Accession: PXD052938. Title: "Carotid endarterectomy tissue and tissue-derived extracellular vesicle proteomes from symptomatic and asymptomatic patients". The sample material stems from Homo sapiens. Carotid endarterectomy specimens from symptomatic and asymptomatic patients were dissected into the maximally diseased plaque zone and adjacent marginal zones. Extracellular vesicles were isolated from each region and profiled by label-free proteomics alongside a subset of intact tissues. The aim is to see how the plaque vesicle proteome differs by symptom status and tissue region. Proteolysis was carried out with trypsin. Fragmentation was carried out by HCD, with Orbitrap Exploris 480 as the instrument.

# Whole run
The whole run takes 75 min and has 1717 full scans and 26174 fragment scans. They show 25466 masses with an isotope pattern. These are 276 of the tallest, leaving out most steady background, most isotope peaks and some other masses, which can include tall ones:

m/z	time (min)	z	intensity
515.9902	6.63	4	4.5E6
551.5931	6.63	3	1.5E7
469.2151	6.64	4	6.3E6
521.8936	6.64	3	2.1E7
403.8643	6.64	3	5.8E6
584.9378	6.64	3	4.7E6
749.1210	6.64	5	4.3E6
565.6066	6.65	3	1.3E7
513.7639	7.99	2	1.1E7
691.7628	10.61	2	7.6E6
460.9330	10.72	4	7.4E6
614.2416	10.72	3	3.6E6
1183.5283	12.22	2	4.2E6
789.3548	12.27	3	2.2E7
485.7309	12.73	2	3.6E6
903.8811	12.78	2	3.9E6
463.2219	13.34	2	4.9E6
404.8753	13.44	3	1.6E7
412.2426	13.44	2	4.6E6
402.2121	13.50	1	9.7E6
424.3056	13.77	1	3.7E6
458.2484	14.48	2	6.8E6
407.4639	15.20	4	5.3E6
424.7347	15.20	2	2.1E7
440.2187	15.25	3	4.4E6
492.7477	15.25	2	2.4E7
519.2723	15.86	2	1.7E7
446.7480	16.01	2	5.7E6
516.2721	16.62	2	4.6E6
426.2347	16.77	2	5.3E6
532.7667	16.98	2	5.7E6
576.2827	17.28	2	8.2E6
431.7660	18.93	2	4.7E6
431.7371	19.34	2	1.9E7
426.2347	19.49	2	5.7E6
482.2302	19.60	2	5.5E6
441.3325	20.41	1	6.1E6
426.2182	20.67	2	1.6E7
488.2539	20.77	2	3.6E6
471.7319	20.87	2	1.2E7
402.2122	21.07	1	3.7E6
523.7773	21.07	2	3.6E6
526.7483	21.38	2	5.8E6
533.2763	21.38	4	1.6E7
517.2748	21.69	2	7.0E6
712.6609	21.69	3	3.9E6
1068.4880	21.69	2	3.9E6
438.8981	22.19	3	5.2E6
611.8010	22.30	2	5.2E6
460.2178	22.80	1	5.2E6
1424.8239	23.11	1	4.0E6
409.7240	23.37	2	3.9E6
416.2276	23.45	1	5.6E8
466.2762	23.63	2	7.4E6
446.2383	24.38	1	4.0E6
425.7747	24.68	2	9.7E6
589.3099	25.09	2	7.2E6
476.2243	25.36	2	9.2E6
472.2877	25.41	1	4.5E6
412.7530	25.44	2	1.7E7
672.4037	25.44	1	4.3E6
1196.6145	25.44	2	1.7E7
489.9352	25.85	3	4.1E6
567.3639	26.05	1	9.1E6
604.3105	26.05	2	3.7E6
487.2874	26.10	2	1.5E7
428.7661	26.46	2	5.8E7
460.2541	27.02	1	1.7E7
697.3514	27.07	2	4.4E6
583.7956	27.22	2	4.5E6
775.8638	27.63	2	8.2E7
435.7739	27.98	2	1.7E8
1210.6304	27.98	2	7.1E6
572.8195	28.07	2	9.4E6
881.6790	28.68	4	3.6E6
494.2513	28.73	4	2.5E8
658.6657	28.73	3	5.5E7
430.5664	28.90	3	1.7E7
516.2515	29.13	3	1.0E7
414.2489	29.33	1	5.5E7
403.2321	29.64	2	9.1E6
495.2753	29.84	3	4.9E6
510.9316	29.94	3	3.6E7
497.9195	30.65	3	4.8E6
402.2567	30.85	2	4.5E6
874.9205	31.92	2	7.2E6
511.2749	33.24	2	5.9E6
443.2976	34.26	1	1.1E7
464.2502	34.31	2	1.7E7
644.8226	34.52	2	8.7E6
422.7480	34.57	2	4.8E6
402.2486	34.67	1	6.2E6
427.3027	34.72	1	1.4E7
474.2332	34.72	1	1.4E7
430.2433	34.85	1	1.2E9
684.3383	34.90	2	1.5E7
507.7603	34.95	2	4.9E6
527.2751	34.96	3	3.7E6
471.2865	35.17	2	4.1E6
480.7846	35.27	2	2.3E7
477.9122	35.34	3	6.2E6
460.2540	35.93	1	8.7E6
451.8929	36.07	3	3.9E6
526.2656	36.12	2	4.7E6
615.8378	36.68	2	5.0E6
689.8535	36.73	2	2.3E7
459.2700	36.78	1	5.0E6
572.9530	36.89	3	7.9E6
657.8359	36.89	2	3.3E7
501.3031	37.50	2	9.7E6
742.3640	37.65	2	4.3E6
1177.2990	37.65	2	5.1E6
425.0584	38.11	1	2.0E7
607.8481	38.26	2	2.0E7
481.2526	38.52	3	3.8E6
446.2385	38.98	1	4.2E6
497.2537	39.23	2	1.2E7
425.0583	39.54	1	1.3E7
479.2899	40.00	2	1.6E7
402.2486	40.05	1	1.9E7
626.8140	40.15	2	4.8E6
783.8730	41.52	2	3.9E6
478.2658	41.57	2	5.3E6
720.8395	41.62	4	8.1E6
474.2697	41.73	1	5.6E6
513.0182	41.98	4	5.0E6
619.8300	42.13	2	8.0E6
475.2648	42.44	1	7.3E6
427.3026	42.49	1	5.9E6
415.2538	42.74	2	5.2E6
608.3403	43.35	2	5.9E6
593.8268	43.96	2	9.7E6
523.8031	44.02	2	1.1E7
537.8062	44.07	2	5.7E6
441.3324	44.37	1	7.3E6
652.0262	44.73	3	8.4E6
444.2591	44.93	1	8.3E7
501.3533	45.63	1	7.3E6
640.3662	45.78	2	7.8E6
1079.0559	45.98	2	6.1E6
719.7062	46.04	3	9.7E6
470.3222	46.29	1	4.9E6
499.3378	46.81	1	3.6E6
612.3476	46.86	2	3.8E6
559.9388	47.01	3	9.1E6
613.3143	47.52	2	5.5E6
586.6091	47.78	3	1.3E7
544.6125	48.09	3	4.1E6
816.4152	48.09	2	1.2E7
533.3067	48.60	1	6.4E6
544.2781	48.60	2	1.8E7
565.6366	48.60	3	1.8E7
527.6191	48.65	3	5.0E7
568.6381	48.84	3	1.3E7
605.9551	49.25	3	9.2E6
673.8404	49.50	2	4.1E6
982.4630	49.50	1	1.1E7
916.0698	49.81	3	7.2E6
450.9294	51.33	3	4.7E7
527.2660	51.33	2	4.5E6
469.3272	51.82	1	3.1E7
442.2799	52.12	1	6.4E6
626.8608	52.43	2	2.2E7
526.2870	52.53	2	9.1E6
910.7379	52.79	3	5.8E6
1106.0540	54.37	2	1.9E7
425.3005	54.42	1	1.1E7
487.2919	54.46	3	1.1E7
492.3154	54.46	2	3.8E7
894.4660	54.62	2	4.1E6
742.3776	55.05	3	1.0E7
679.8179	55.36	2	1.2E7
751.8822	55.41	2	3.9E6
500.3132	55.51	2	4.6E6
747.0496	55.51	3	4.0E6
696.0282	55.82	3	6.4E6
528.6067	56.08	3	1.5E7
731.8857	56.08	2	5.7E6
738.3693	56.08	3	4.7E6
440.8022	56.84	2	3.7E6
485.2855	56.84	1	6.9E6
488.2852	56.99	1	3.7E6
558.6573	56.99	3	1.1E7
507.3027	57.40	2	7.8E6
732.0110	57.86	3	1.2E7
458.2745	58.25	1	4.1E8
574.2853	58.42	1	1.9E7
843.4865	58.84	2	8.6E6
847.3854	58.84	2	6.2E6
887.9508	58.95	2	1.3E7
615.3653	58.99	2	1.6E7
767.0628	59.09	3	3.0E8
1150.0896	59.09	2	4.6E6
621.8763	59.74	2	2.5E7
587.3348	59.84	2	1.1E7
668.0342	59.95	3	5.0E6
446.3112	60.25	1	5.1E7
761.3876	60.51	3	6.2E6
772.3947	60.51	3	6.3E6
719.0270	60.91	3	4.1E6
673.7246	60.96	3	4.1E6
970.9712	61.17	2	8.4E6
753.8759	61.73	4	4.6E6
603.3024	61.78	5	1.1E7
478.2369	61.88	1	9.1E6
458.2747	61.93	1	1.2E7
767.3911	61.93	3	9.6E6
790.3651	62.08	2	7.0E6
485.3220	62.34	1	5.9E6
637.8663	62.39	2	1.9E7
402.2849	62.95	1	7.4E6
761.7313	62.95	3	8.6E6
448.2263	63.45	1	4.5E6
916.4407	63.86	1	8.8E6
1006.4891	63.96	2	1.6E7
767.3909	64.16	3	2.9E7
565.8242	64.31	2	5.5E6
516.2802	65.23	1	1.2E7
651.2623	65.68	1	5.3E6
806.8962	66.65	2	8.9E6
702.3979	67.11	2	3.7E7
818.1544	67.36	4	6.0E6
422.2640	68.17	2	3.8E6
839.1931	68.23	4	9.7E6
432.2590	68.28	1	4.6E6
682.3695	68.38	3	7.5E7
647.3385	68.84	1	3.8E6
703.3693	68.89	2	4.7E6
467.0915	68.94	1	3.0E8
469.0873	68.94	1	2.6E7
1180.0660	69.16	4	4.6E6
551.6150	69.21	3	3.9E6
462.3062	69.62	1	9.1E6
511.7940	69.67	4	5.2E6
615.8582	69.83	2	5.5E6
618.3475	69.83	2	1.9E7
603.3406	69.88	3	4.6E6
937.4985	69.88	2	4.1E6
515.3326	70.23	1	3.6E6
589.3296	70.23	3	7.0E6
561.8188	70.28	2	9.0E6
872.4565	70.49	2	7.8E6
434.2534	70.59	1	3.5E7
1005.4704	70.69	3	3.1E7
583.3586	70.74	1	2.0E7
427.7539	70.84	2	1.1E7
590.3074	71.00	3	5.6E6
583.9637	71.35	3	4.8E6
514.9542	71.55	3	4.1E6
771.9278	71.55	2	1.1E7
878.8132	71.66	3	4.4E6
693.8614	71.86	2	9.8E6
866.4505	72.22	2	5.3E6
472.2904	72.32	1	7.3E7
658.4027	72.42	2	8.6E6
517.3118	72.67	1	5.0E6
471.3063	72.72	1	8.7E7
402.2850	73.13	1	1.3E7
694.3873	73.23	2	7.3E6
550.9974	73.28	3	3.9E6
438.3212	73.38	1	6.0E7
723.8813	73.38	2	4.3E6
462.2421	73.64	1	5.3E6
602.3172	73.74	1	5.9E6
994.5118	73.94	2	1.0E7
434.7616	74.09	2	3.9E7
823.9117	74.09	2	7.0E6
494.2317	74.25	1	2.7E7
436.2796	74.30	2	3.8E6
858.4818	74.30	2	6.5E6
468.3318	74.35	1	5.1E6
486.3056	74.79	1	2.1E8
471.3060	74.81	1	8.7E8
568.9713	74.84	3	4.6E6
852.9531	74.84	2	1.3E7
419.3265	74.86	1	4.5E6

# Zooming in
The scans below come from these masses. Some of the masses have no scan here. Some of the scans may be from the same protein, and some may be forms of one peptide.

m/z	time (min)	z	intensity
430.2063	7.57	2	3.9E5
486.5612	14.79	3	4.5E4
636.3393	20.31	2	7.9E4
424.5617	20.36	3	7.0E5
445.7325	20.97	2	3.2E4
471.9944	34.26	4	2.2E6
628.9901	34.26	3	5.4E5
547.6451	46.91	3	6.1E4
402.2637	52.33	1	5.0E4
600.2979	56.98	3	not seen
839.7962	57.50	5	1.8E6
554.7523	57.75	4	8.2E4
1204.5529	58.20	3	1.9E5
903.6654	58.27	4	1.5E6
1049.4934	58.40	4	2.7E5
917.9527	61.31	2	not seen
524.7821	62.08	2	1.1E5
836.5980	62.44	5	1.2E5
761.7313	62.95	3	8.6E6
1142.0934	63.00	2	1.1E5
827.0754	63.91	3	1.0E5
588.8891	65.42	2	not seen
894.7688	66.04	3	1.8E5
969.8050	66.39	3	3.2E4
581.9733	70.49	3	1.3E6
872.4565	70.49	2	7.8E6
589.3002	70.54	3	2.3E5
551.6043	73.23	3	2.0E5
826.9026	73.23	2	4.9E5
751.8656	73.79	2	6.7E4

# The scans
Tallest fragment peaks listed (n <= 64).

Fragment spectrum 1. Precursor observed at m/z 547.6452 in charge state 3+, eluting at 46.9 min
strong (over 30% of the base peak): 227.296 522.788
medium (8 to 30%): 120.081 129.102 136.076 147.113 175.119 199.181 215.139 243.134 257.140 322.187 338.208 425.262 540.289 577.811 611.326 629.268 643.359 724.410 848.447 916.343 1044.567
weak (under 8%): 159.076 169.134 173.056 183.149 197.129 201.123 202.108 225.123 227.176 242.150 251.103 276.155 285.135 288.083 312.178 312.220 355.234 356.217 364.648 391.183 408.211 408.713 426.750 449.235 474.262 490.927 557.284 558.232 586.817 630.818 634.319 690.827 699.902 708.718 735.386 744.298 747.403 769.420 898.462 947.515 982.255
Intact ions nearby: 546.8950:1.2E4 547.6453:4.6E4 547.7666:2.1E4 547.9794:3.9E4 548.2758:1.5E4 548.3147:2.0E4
Suggested sequence: ELLLQPVTISRN[Deamidated]EK (0.98)
Fragment assignments:
522.788	y9++
215.139	a2
577.811	y10-H2O++
1044.567	y9
848.447	y7
338.208	b3-H2O
643.359	y11++
147.113	y1
129.102	y1-H2O
243.134	b2
586.817	y10++
356.217	b3
276.155	y2
699.902	y12++
634.319	y5
225.123	b2-H2O
391.183	y3
947.515	y8
747.403	y6
474.262	y8++
355.234	internal-LLQ

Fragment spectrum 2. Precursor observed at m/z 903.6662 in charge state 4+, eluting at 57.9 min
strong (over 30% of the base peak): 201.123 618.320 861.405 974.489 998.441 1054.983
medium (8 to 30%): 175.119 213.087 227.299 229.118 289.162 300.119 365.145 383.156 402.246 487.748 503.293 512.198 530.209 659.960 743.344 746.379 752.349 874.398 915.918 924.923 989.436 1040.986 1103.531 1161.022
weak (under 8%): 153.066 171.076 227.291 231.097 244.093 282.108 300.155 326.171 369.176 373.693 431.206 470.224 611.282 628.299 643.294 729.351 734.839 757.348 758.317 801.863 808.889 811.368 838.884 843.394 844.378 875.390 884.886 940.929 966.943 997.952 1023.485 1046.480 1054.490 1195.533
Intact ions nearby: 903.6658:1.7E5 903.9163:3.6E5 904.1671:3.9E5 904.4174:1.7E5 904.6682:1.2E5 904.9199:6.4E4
Suggested sequence: DIASTPHELYRN[Deamidated]DYATM[Oxidation]LPDSTEIDQDTINR (0.90)
Fragment assignments:
861.405	y7
1054.983	b18++
998.441	b17++
974.489	y8
618.320	y5
201.123	a2
746.379	y6
752.349	y13++
1103.531	y9
213.087	internal-PD
289.162	y2
503.293	y4
1161.022	b20++
915.918	b16-H2O++
229.118	b2
989.436	b17-H2O++
924.923	b16++
300.119	internal-PDS
874.398	b15++
530.209	internal-PDSTE
402.246	y3
1040.986	y18-H2O++
175.119	y1
743.344	y13-H2O++
487.748	y8++
470.224	b5-H2O
282.108	internal-PDS-H2O
729.351	y6-NH3
300.155	b3
844.378	y7-NH3
231.097	internal-TE
431.206	y7++
244.093	internal-DQ
373.693	y6++
643.294	internal-PDSTEI
1195.533	b21-H2O++
326.171	internal-LPD
757.348	b13++
838.884	b14++
369.176	b4-H2O
843.394	y7-H2O
808.889	y14++

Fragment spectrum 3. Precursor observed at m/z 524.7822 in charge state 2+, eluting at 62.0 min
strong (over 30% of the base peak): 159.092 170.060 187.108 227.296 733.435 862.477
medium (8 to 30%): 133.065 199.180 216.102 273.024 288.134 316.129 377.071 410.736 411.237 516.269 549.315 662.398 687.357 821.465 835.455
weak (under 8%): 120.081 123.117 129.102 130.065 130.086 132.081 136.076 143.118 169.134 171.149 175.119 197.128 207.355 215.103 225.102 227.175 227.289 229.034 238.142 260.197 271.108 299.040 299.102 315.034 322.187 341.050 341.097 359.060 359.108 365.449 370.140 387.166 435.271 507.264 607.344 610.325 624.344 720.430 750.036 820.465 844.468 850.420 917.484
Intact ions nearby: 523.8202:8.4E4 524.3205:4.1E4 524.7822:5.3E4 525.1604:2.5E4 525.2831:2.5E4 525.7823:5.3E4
Suggested sequence: WEAINIFR (0.99)
Fragment assignments:
733.435	y6
862.477	y7
159.092	immonium W
662.398	y5
316.129	b2
549.315	y4
516.269	precursor-NH3++
288.134	a2
844.468	y7-H2O
387.166	b3
175.119	y1
322.187	y2
120.081	immonium F
435.271	y3

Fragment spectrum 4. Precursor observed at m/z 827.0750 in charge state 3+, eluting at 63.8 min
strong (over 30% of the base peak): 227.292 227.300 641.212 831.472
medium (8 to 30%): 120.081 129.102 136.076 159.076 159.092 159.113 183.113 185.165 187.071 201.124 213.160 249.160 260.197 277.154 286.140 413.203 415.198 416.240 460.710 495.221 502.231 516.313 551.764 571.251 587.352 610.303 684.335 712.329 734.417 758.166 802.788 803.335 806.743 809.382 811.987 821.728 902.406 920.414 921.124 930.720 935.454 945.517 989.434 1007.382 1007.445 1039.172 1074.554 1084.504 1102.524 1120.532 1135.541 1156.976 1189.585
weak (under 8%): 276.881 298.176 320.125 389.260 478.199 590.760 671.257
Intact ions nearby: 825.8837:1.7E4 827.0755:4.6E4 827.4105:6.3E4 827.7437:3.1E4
Suggested sequence: VSNGAGTM[Oxidation]SVSLVADENPFAQGALK (0.90)
Fragment assignments:
831.472	y8
416.240	y8++
989.434	b11-H2O
1189.585	y11
945.517	y9
587.352	y6
129.102	y1-H2O
516.313	y5
1007.445	b11
286.140	internal-VAD
260.197	y2
1074.554	y10
1120.532	b12
159.113	a2
803.335	b9-H2O
120.081	immonium F
734.417	y7
902.406	b10-H2O
920.414	b10
1102.524	b12-H2O

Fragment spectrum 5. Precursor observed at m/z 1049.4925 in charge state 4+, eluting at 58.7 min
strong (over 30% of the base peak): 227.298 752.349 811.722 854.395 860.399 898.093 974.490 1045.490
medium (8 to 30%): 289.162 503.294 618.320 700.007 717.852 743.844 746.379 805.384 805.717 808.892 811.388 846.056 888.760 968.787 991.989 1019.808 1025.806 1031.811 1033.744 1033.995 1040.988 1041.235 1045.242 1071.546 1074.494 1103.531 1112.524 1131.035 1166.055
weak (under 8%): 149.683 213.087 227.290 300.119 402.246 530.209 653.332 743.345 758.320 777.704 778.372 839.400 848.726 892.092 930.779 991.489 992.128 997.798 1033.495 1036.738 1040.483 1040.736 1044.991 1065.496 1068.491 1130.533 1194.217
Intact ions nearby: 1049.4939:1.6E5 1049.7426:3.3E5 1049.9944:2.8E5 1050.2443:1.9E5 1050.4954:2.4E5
Compared with scan 2, the neutral mass is about 583.31 Da heavier. Shared peaks include that scan's y3, y4, y5, y6, y8, y9, y13++ and y14++. Moved by the same mass, divided by the ion's charge: that scan's b14++ to 1130.533 (b19++ here), b15++ to 1166.055 (b20++ here).
Suggested sequence: EQGLRDIASTPHELYRN[Deamidated]DYATM[Oxidation]LPDSTEIDQDTINR (0.95)
Fragment assignments:
752.349	y13++
860.399	b22+++
898.093	b23+++
974.490	y8
811.722	b21+++ isotope
1045.490	precursor-NH3++++ isotope
1103.531	y9
746.379	y6
1045.242	precursor-NH3++++
811.388	b21+++
808.892	y14++
618.320	y5
1166.055	b20++
1131.035	b19++ isotope
968.787	b25+++
503.294	y4
1033.995	precursor-CH4SO++++ 2nd isotope
1074.494	b28+++
289.162	y2
717.852	b13++
1033.744	precursor-CH4SO++++ isotope
991.989	b17++ isotope
1071.546	b10
1040.483	b18-NH3++
1044.991	precursor-H2O++++
300.119	internal-PDS
402.246	y3
777.704	b20+++
530.209	internal-PDSTE
991.489	b17++
997.798	b26+++
743.345	y13-H2O++
1130.533	b19++
653.332	b12++
1033.495	precursor-CH4SO++++
213.087	internal-PD

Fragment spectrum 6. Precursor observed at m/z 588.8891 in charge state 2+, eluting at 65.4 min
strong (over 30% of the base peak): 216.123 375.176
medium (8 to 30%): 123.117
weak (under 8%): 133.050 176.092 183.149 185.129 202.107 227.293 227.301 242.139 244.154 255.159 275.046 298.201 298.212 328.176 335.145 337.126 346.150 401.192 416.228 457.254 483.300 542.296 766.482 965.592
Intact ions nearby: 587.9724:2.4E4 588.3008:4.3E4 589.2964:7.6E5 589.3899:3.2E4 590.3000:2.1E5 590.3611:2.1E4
Suggested sequence: LALIPLQAPLK (0.40)
Fragment assignments:
766.482	y7
298.212	b3
185.129	b2

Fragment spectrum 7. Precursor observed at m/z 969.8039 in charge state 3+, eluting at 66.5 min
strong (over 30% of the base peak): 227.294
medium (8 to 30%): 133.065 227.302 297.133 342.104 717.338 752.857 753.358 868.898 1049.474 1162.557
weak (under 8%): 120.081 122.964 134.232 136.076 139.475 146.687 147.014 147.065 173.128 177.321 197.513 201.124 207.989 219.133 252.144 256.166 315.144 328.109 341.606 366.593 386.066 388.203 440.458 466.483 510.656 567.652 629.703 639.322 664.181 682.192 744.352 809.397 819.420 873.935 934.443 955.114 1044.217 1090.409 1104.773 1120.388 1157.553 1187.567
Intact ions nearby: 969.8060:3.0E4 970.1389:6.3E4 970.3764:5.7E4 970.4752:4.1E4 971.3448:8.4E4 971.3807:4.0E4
Suggested sequence: VGVVQYSHEGTFEAIQLDDERIDSLS (0.90)
Fragment assignments:
717.338	b13++
753.358	b14++ isotope
752.857	b14++
1049.474	y9
1162.557	y10
120.081	immonium F
1187.567	b21++
201.124	y2-H2O
136.076	immonium Y
809.397	b15++
1157.553	b11
819.420	y7
934.443	y8
256.166	b3
219.133	y2

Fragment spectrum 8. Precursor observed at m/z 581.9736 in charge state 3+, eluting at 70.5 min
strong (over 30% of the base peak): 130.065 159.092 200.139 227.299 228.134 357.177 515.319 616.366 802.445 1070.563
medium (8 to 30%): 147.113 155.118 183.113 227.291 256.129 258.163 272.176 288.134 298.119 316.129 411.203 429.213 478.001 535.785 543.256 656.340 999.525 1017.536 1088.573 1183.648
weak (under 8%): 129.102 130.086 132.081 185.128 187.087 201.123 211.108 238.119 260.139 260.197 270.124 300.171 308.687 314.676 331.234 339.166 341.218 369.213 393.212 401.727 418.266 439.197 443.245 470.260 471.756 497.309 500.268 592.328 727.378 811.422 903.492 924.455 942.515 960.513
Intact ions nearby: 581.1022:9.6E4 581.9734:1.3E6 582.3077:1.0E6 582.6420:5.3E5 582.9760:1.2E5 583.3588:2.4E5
Suggested sequence: NLEWIAGGTWTPSALK (0.99)
Fragment assignments:
515.319	y5
200.139	a2
159.092	immonium W
616.366	y6
228.134	b2
1070.563	y11-H2O
802.445	y7
357.177	b3
543.256	b4
1017.536	y10
999.525	y10-H2O
316.129	internal-EW
288.134	internal-TW
1088.573	y11
258.163	y5++
656.340	b5
429.213	internal-LEW
298.119	internal-EW-H2O
411.203	internal-LEW-H2O
147.113	y1
535.785	y11-H2O++
256.129	internal-PSA
1183.648	y12-H2O
300.171	y6-NH3++
418.266	y4
211.108	b2-NH3
308.687	y6++
369.213	internal-PSAL
727.378	b6
260.139	internal-TW-CO
471.756	y9-H2O++
260.197	y2
924.455	b9-H2O
500.268	y10-H2O++
960.513	y9
331.234	y3
592.328	y12-H2O++
443.245	y8-H2O++
201.123	y4-NH3++
129.102	y1-H2O
339.166	b3-H2O
393.212	y7-NH3++
130.086	y1-NH3
903.492	y8
270.124	internal-TW-H2O
497.309	y5-H2O
238.119	internal-PSA-H2O
401.727	y7++
185.128	internal-IA

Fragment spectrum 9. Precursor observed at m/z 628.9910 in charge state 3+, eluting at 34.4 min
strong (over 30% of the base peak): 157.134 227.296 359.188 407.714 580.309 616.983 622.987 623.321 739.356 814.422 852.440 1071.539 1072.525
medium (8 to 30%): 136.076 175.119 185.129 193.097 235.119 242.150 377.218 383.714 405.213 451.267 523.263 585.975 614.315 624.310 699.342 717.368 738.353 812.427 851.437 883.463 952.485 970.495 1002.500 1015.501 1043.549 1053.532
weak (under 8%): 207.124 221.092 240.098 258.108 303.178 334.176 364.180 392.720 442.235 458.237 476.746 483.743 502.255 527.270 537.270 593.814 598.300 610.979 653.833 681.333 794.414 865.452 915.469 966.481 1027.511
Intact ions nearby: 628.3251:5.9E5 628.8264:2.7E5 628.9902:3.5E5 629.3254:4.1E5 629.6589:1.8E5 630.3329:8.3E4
Suggested sequence: EQGLRDIASTPHELYR (0.99)
Fragment assignments:
407.714	y6++
814.422	y6
623.321	precursor-NH3+++
622.987	precursor-H2O+++
1071.539	b10
580.309	y4
359.188	y5++
717.368	y5
175.119	y1
970.495	b9
136.076	immonium Y
883.463	b8
451.267	y3
952.485	b9-H2O
1002.500	y8
1043.549	a10
235.119	internal-PH
1053.532	b10-H2O
585.975	y15+++
699.342	b6
812.427	b7
681.333	b6-H2O
240.098	b2-H2O
794.414	b7-H2O
915.469	y7
458.237	y7++
593.814	y10++
442.235	b8++
527.270	b10-H2O++
207.124	internal-PH-CO
258.108	b2
865.452	b8-H2O
537.270	y9++
476.746	b9-H2O++
Likely co-fragmented peptide: AIGYLNTGYQR (2+), giving b2 185.129, b3 242.150, y2 303.178, b4 405.213, y4 523.263, y5 624.310, y6 738.353, y7 851.437

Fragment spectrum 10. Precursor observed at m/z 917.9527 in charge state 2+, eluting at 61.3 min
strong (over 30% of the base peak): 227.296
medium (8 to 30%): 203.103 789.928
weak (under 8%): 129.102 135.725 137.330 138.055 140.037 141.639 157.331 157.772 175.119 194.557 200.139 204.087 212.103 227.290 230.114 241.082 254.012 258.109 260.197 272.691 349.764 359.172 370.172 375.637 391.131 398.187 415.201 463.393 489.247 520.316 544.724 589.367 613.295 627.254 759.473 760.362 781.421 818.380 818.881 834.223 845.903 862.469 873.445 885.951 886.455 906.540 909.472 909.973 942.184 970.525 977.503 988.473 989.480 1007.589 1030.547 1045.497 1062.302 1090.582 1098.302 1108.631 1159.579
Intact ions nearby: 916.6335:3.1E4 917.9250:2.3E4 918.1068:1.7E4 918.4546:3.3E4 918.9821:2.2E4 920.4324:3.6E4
Suggested sequence: PNFNGNTLDNDIM[Oxidation]LIK (0.90)
Fragment assignments:
212.103	b2
359.172	b3
627.254	b6-NH3
260.197	y2
129.102	y1-H2O
1090.582	y9
885.951	precursor-CH4SO++
862.469	y7
520.316	y4
977.503	y8

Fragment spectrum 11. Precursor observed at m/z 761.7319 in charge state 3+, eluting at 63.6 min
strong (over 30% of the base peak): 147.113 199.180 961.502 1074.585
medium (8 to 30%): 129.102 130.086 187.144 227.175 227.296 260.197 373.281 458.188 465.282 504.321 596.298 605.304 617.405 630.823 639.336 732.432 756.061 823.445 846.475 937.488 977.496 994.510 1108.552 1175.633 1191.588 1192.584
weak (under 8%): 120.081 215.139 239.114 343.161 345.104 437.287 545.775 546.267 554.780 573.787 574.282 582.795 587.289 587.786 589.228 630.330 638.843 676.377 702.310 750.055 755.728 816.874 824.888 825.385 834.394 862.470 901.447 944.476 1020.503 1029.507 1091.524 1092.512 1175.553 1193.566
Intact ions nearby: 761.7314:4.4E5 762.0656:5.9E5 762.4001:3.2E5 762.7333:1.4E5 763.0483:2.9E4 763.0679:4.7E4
Suggested sequence: IITHPNFNGNTLDNDIMLIK (0.99)
Fragment assignments:
961.502	y8
199.180	a2
147.113	y1
1074.585	y9
846.475	y7
605.304	b11++
1108.552	b10
596.298	b11-H2O++
994.510	b9
504.321	y4
130.086	y1-NH3
260.197	y2
465.282	b4
937.488	b8
373.281	y3
227.175	b2
187.144	y3++
756.061	precursor-NH3+++
1192.584	b11-NH3
1191.588	b11-H2O
1175.633	y10
732.432	y6
823.445	b7
617.405	y5
129.102	y1-H2O
458.188	internal-LDND
239.114	internal-TH
825.385	b15-NH3++
437.287	a4
755.728	precursor-H2O+++
345.104	internal-DND
901.447	y16-NH3++
1091.524	b10-NH3
120.081	immonium F
824.888	b15-H2O++
944.476	y8-NH3
1020.503	y18-NH3++
676.377	b6
545.775	b10-H2O++
546.267	b10-NH3++
554.780	b10++
343.161	internal-LDN
215.139	internal-IT

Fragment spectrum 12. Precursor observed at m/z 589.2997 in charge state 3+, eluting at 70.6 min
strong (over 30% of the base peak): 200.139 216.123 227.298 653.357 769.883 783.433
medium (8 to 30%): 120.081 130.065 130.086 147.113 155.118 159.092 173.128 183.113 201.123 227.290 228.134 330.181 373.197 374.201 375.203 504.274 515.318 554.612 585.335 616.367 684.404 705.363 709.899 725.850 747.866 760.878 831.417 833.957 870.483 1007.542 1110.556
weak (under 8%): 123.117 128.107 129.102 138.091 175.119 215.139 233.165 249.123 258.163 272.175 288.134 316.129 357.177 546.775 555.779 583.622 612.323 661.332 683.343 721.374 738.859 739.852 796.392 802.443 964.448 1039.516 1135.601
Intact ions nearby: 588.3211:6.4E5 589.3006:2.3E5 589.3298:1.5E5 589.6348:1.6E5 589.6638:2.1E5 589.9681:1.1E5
Suggested sequence: no peptide assigned

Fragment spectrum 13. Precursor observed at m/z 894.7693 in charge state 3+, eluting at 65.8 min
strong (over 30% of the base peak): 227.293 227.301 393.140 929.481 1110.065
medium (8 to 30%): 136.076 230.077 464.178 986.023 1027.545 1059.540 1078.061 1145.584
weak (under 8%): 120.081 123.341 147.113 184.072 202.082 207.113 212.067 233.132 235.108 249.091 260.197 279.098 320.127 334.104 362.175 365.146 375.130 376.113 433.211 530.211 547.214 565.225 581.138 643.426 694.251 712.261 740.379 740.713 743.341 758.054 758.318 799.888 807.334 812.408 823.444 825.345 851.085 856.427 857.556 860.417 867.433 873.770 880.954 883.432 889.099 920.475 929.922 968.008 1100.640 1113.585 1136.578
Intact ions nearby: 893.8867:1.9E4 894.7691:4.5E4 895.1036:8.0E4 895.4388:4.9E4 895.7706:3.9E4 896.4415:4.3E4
Suggested sequence: NDYATM[Oxidation]LPDSTEIDQDTINRIIK (0.99)
Fragment assignments:
929.481	y16++
1110.065	y19++
393.140	b3
986.023	y17++
1145.584	y20++
230.077	b2
136.076	immonium Y
1059.540	y18++
1027.545	y18-CH4SO++
1078.061	y19-CH4SO++
464.178	b4
202.082	a2
823.444	y14++
1100.640	y9
889.099	precursor-NH3+++
1113.585	y20-CH4SO++
365.146	a3
694.251	b6-H2O
1136.578	y20-H2O++
920.475	y16-H2O++
712.261	b6
235.108	internal-YA
249.091	internal-TM[Oxidation]
807.334	b7-H2O
857.556	y7
880.954	y15++
565.225	b5
825.345	b7
362.175	internal-TM[Oxidation]L
212.067	b2-H2O
320.127	internal-ATM[Oxidation]
433.211	internal-ATM[Oxidation]L
260.197	y2
375.130	b3-H2O
279.098	internal-DY
147.113	y1
547.214	b5-H2O
643.426	y5
376.113	b3-NH3
530.211	internal-PDSTE
207.113	internal-YA-CO

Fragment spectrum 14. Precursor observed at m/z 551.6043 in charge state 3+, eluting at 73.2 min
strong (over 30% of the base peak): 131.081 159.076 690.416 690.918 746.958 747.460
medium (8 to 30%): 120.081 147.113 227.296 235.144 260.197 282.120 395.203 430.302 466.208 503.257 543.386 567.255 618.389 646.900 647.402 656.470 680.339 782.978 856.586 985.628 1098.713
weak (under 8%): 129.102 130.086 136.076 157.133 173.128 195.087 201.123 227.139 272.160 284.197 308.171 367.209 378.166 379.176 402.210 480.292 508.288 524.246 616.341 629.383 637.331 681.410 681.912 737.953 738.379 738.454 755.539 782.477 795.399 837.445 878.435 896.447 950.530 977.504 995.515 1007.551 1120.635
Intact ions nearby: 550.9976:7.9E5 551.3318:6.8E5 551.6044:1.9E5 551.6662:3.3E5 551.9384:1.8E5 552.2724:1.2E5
Suggested sequence: VYDFLSTFITSGM[Oxidation]R (0.90)
Fragment assignments:
567.255	y5
120.081	immonium F
503.257	y5-CH4SO
466.208	y4
680.339	y6
235.144	a2
616.341	y6-CH4SO
136.076	immonium Y
402.210	y4-CH4SO
379.176	y3
378.166	b3
Likely co-fragmented peptide: SALSGHLETVILGLLK (3+), giving y1 147.113, b2 159.076, y2 260.197, b3 272.160, y4 430.302, y5 543.386, y6 656.470, y7 755.539, b8 795.399, y8 856.586, b9 896.447, y9 985.628, b10 995.515, y10 1098.713

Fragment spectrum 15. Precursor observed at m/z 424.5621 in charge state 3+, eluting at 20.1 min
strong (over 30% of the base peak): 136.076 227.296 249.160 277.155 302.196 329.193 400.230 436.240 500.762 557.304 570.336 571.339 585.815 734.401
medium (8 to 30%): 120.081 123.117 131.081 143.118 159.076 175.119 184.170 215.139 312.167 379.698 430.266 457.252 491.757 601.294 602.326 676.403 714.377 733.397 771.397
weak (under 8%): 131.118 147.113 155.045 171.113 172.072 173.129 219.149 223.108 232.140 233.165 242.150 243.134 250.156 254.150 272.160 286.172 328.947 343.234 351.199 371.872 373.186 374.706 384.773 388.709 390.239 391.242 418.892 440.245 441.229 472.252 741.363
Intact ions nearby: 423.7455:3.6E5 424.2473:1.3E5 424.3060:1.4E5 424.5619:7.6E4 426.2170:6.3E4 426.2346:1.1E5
Suggested sequence: TGLELSRDPAGR (0.95)
Fragment assignments:
585.815	y11++
500.762	y9++
557.304	y10++
400.230	y4
436.240	y8++
159.076	b2
131.081	a2
175.119	y1
491.757	y9-H2O++
379.698	y7++
272.160	b3
472.252	internal-LSRD
232.140	y2
741.363	y7-NH3
371.872	y10+++
254.150	b3-H2O
Likely co-fragmented peptide: IYLQPGR (2+), giving b2 277.155, y3 329.193, b3 390.239, y4 457.252, y5 570.336, y6 733.397

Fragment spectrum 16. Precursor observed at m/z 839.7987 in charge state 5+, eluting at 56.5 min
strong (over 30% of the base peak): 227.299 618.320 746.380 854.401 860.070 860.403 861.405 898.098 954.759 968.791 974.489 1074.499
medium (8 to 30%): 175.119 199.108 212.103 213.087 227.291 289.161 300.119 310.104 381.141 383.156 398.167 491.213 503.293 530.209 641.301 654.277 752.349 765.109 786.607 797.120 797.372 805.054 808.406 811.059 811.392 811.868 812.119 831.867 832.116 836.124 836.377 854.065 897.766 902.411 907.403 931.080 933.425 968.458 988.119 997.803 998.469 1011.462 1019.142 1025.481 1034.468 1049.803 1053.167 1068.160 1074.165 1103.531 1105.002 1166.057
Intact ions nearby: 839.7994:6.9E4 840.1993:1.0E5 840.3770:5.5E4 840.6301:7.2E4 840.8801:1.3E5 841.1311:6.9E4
Suggested sequence: EQGLRDIASTPHELYRNDYATM[Oxidation]LPDSTEIDQDTINR isolated at M+1 (0.65) or EQGLRDIASTPHELYRN[Deamidated]DYATM[Oxidation]LPDSTEIDQDTINR (0.10) or EQ[Deamidated]GLRDIASTPHELYRNDYATM[Oxidation]LPDSTEIDQDTINR (0.05)
Fragment assignments under the best match:
861.405	y7
898.098	b23+++ isotope
860.403	b22+++ isotope
1074.499	b28+++ isotope
974.489	y8
860.070	b22+++
618.320	y5
746.380	y6
897.766	b23+++
811.392	b21+++ isotope
503.293	y4
752.349	y13++
968.458	y17++
289.161	y2
1103.531	y9
300.119	internal-PDS
175.119	y1
1074.165	b28+++
530.209	internal-PDSTE
811.059	b21+++

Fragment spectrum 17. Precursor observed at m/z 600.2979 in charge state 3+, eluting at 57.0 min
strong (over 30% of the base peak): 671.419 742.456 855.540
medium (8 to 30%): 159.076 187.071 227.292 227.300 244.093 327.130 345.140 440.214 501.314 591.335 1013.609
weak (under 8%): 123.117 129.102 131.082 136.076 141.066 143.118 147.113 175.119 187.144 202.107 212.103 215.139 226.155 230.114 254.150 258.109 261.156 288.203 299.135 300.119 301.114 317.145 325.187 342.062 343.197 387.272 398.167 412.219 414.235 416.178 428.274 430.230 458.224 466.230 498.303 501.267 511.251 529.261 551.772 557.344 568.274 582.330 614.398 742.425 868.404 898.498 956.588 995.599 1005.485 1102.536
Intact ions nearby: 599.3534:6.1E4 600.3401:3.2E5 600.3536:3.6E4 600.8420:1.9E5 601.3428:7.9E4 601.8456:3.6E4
Suggested sequence: ASASLLEEADYELLM[Oxidation]K (0.85)
Fragment assignments:
159.076	b2
412.219	b5-H2O
299.135	b4-H2O
317.145	b4
129.102	y1-H2O
131.082	a2
136.076	immonium Y
325.187	y5++
230.114	b3
430.230	b5
212.103	b3-H2O
147.113	y1
141.066	b2-H2O

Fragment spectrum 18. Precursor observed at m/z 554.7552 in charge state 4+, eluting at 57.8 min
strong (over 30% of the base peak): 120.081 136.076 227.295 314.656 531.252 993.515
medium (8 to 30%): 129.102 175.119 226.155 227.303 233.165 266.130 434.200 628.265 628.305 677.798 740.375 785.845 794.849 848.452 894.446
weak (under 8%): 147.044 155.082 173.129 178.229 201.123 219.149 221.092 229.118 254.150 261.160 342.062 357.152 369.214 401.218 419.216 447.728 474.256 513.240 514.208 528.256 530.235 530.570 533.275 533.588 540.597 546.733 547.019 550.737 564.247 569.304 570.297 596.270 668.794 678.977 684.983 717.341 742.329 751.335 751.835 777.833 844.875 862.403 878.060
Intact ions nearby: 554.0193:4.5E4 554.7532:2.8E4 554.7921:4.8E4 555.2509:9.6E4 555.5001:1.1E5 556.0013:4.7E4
Suggested sequence: YGGLHFSDQVEVFSPPGSDR + a sodium ion in place of a proton (+21.982 Da) (site open) (0.90)
Fragment assignments:
531.252	y5
136.076	immonium Y
314.656	y6++
120.081	immonium F
628.265	b11++
175.119	y1
434.200	y4
628.305	y6
677.798	b12++
785.845	b14-H2O++
794.849	b14++
266.130	y5++
229.118	internal-VE
751.835	b13++ isotope
742.329	b13-H2O++
684.983	y19+++
201.123	internal-VE-CO
751.335	b13++
513.240	y5-H2O
668.794	b12-H2O++
844.875	y15++
862.403	y8
155.082	internal-PG
221.092	b2
528.256	b5

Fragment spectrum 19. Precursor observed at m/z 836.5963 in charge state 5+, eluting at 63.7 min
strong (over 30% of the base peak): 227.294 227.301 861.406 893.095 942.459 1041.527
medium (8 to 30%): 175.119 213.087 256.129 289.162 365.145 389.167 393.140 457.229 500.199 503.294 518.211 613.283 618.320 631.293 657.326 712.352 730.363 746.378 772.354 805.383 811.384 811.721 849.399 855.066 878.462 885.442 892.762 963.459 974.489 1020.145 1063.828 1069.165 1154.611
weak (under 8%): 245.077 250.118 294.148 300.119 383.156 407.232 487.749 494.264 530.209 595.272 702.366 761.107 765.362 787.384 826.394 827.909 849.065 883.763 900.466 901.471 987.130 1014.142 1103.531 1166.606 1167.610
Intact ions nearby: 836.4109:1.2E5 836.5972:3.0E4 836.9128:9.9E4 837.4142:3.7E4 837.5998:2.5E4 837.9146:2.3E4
Relative to scan 5, this peptide measures about 16.00 Da lighter. Recurring here: scan 5's b21+++, y2, y4, y5, y6, y8 and y9. Moved by the same mass, divided by the ion's charge: scan 5's b22+++ to 855.066, b23+++ to 892.762, b25+++ to 963.459, b28+++ to 1069.165.
Suggested sequence: EQGLRDIASTPHELYRN[Deamidated]DYATMLPDSTEIDQDTINR (0.50) or EQ[Deamidated]GLRDIASTPHELYRNDYATMLPDSTEIDQDTINR (0.25)
Fragment assignments under the best match:
861.406	y7
893.095	b23+++ isotope
974.489	y8
811.721	b21+++ isotope
746.378	y6
892.762	b23+++
855.066	b22+++
618.320	y5
811.384	b21+++
963.459	b25+++
503.294	y4
1069.165	b28+++
289.162	y2
175.119	y1
1103.531	y9
530.209	internal-PDSTE
300.119	internal-PDS
487.749	y8++

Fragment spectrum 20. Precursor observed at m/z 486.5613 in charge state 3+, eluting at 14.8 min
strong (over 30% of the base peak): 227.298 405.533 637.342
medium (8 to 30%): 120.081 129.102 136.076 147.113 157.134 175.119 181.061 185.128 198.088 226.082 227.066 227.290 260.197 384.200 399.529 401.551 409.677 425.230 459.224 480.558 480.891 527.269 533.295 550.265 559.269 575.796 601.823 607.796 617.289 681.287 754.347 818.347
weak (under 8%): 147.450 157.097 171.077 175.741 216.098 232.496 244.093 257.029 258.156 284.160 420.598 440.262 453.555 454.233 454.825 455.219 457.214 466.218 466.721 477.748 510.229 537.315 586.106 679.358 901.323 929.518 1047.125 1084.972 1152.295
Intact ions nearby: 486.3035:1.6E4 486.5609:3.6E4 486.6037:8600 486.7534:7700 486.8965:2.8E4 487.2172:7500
Suggested sequence: QDPSVLHTEEM[Oxidation]R (0.99)
Fragment assignments:
405.533	y10+++
559.269	y9++
607.796	y10++
480.891	precursor-NH3+++
681.287	y5
409.677	y6++
575.796	y10-CH4SO++
617.289	y5-CH4SO
226.082	b2-H2O
175.119	y1
227.066	b2-NH3
818.347	y6
527.269	y9-CH4SO++
754.347	y6-CH4SO
550.265	y9-H2O++
480.558	precursor-H2O+++
284.160	internal-PSV
216.098	a2
466.721	y7++ isotope
466.218	y7++
258.156	y2-CH4SO
457.214	y7-H2O++
244.093	b2

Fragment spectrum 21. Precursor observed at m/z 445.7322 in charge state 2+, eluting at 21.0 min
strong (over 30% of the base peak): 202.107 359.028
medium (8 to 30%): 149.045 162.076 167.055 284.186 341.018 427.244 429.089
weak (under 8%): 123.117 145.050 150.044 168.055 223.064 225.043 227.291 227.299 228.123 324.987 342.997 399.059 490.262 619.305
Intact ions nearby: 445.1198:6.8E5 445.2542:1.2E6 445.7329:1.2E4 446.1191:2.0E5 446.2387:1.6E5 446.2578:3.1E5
Suggested sequence: TGLELSRD (0.75)
Fragment assignments:
619.305	y5
490.262	y4

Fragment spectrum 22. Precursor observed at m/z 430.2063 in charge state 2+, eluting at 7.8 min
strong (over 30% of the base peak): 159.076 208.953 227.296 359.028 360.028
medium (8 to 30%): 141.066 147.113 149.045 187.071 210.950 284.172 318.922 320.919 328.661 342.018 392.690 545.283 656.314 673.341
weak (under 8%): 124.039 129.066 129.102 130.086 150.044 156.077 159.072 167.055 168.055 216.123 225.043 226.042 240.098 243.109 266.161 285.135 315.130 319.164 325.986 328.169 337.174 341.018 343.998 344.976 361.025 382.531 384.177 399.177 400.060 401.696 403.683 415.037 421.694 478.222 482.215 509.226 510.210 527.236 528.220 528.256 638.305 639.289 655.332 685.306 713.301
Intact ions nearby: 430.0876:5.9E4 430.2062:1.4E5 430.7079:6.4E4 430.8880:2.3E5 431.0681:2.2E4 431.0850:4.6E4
Suggested sequence: GEQNFHK (0.98)
Fragment assignments:
159.076	a2
187.071	b2
656.314	y5-NH3
673.341	y5
328.661	y5-NH3++
284.172	y2
545.283	y4
147.113	y1
392.690	y6-H2O++
337.174	y5++
130.086	y1-NH3
266.161	y2-H2O
401.696	y6++
129.102	y1-H2O
399.177	internal-NFH
528.256	y4-NH3
685.306	a6
421.694	precursor-NH3++
527.236	internal-QNFH
315.130	b3
713.301	b6

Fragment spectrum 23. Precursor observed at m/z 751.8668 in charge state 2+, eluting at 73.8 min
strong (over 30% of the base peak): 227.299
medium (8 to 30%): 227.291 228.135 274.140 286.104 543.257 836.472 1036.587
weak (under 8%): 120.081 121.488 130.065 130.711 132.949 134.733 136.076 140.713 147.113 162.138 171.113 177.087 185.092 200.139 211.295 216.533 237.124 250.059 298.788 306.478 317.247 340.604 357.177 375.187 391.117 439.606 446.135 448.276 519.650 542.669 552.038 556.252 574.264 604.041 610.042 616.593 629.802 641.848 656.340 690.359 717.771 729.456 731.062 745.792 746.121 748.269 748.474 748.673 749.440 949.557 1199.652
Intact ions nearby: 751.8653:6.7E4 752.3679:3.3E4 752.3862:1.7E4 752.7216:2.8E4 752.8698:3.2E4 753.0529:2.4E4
Against scan 8, the neutral mass is about 241.18 Da lighter. Recurring here: that scan's b2, b3, b4 and b5. Shifted by that mass: that scan's y4 to 177.087 (y2 here), y5 to 274.140 (y3 here), y6 to 375.187 (y4 here).
Suggested sequence: NLEWIAGGTWTPSA (0.99)
Fragment assignments:
274.140	y3
228.135	b2
543.257	b4
200.139	a2
375.187	y4
357.177	b3
656.340	b5
177.087	y2

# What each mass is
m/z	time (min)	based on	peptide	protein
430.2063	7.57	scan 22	GEQNFHK	COL6A2
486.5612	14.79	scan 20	QDPSVLHTEEM[Oxidation]R	ST13 (or a close relative)
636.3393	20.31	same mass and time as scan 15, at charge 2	TGLELSRDPAGR	PLTP
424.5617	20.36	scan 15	TGLELSRDPAGR	PLTP
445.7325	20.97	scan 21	TGLELSRD (uncertain)	PLTP, if the peptide is right
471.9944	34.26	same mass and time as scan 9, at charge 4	EQGLRDIASTPHELYR	COL6A2
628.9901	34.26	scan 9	EQGLRDIASTPHELYR	COL6A2
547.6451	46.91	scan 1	ELLLQPVTISRN[Deamidated]EK	ARPC4
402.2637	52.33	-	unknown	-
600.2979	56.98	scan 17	ASASLLEEADYELLM[Oxidation]K	TTN
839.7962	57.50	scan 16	EQGLRDIASTPHELYRNDYATM[Oxidation]LPDSTEIDQDTINR isolated at M+1 (modification uncertain)	COL6A2
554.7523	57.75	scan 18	YGGLHFSDQVEVFSPPGSDR + a sodium ion in place of a proton (+21.982 Da) (site open)	COL6A2
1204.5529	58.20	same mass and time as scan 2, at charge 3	DIASTPHELYRN[Deamidated]DYATM[Oxidation]LPDSTEIDQDTINR	COL6A2
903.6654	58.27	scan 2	DIASTPHELYRN[Deamidated]DYATM[Oxidation]LPDSTEIDQDTINR	COL6A2
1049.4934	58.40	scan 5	EQGLRDIASTPHELYRN[Deamidated]DYATM[Oxidation]LPDSTEIDQDTINR	COL6A2
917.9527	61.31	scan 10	PNFNGNTLDNDIM[Oxidation]LIK	Trypsin (P00761) of Sus scrofa, a contaminant
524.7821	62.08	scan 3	WEAINIFR	FAP
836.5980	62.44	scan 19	EQGLRDIASTPHELYRN[Deamidated]DYATMLPDSTEIDQDTINR (uncertain)	COL6A2, if the peptide is right
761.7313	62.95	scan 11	IITHPNFNGNTLDNDIMLIK	Trypsin (P00761) of Sus scrofa, a contaminant
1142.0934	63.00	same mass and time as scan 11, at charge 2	IITHPNFNGNTLDNDIMLIK	Trypsin (P00761) of Sus scrofa, a contaminant
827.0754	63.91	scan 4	VSNGAGTM[Oxidation]SVSLVADENPFAQGALK	GSN
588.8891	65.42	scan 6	LALIPLQAPLK (only a guess)	PLTP, if the peptide is right
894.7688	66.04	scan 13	NDYATM[Oxidation]LPDSTEIDQDTINRIIK	COL6A2
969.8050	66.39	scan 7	VGVVQYSHEGTFEAIQLDDERIDSLS	COL6A2
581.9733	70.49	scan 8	NLEWIAGGTWTPSALK	COL6A2
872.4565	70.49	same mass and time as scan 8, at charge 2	NLEWIAGGTWTPSALK	COL6A2
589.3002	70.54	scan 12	unknown	-
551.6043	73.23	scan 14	VYDFLSTFITSGM[Oxidation]R	PLTP
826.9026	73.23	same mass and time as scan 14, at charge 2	VYDFLSTFITSGM[Oxidation]R	PLTP
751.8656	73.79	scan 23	NLEWIAGGTWTPSA	COL6A2

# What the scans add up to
- Scans 2, 5, 7, 8, 9, 13, 16, 18, 22 and 23: 9 peptides of Collagen alpha-2(VI) chain (COL6A2, P12110). These scans cover residues 96-115, 198-236, 660-685, 693-708 and 845-851 of its 1019 residues. Scan 19 may belong here too.
- Scans 10 and 11: 2 peptides of Trypsin (P00761, Sus scrofa), a common contaminant. These scans cover residues 78-97 of its 231 residues.
- Scans 14 and 15: 2 peptides of Phospholipid transfer protein (PLTP, P55058). These scans cover residues 127-138 and 164-177 of its 493 residues. Scans 6 and 21 may belong here too.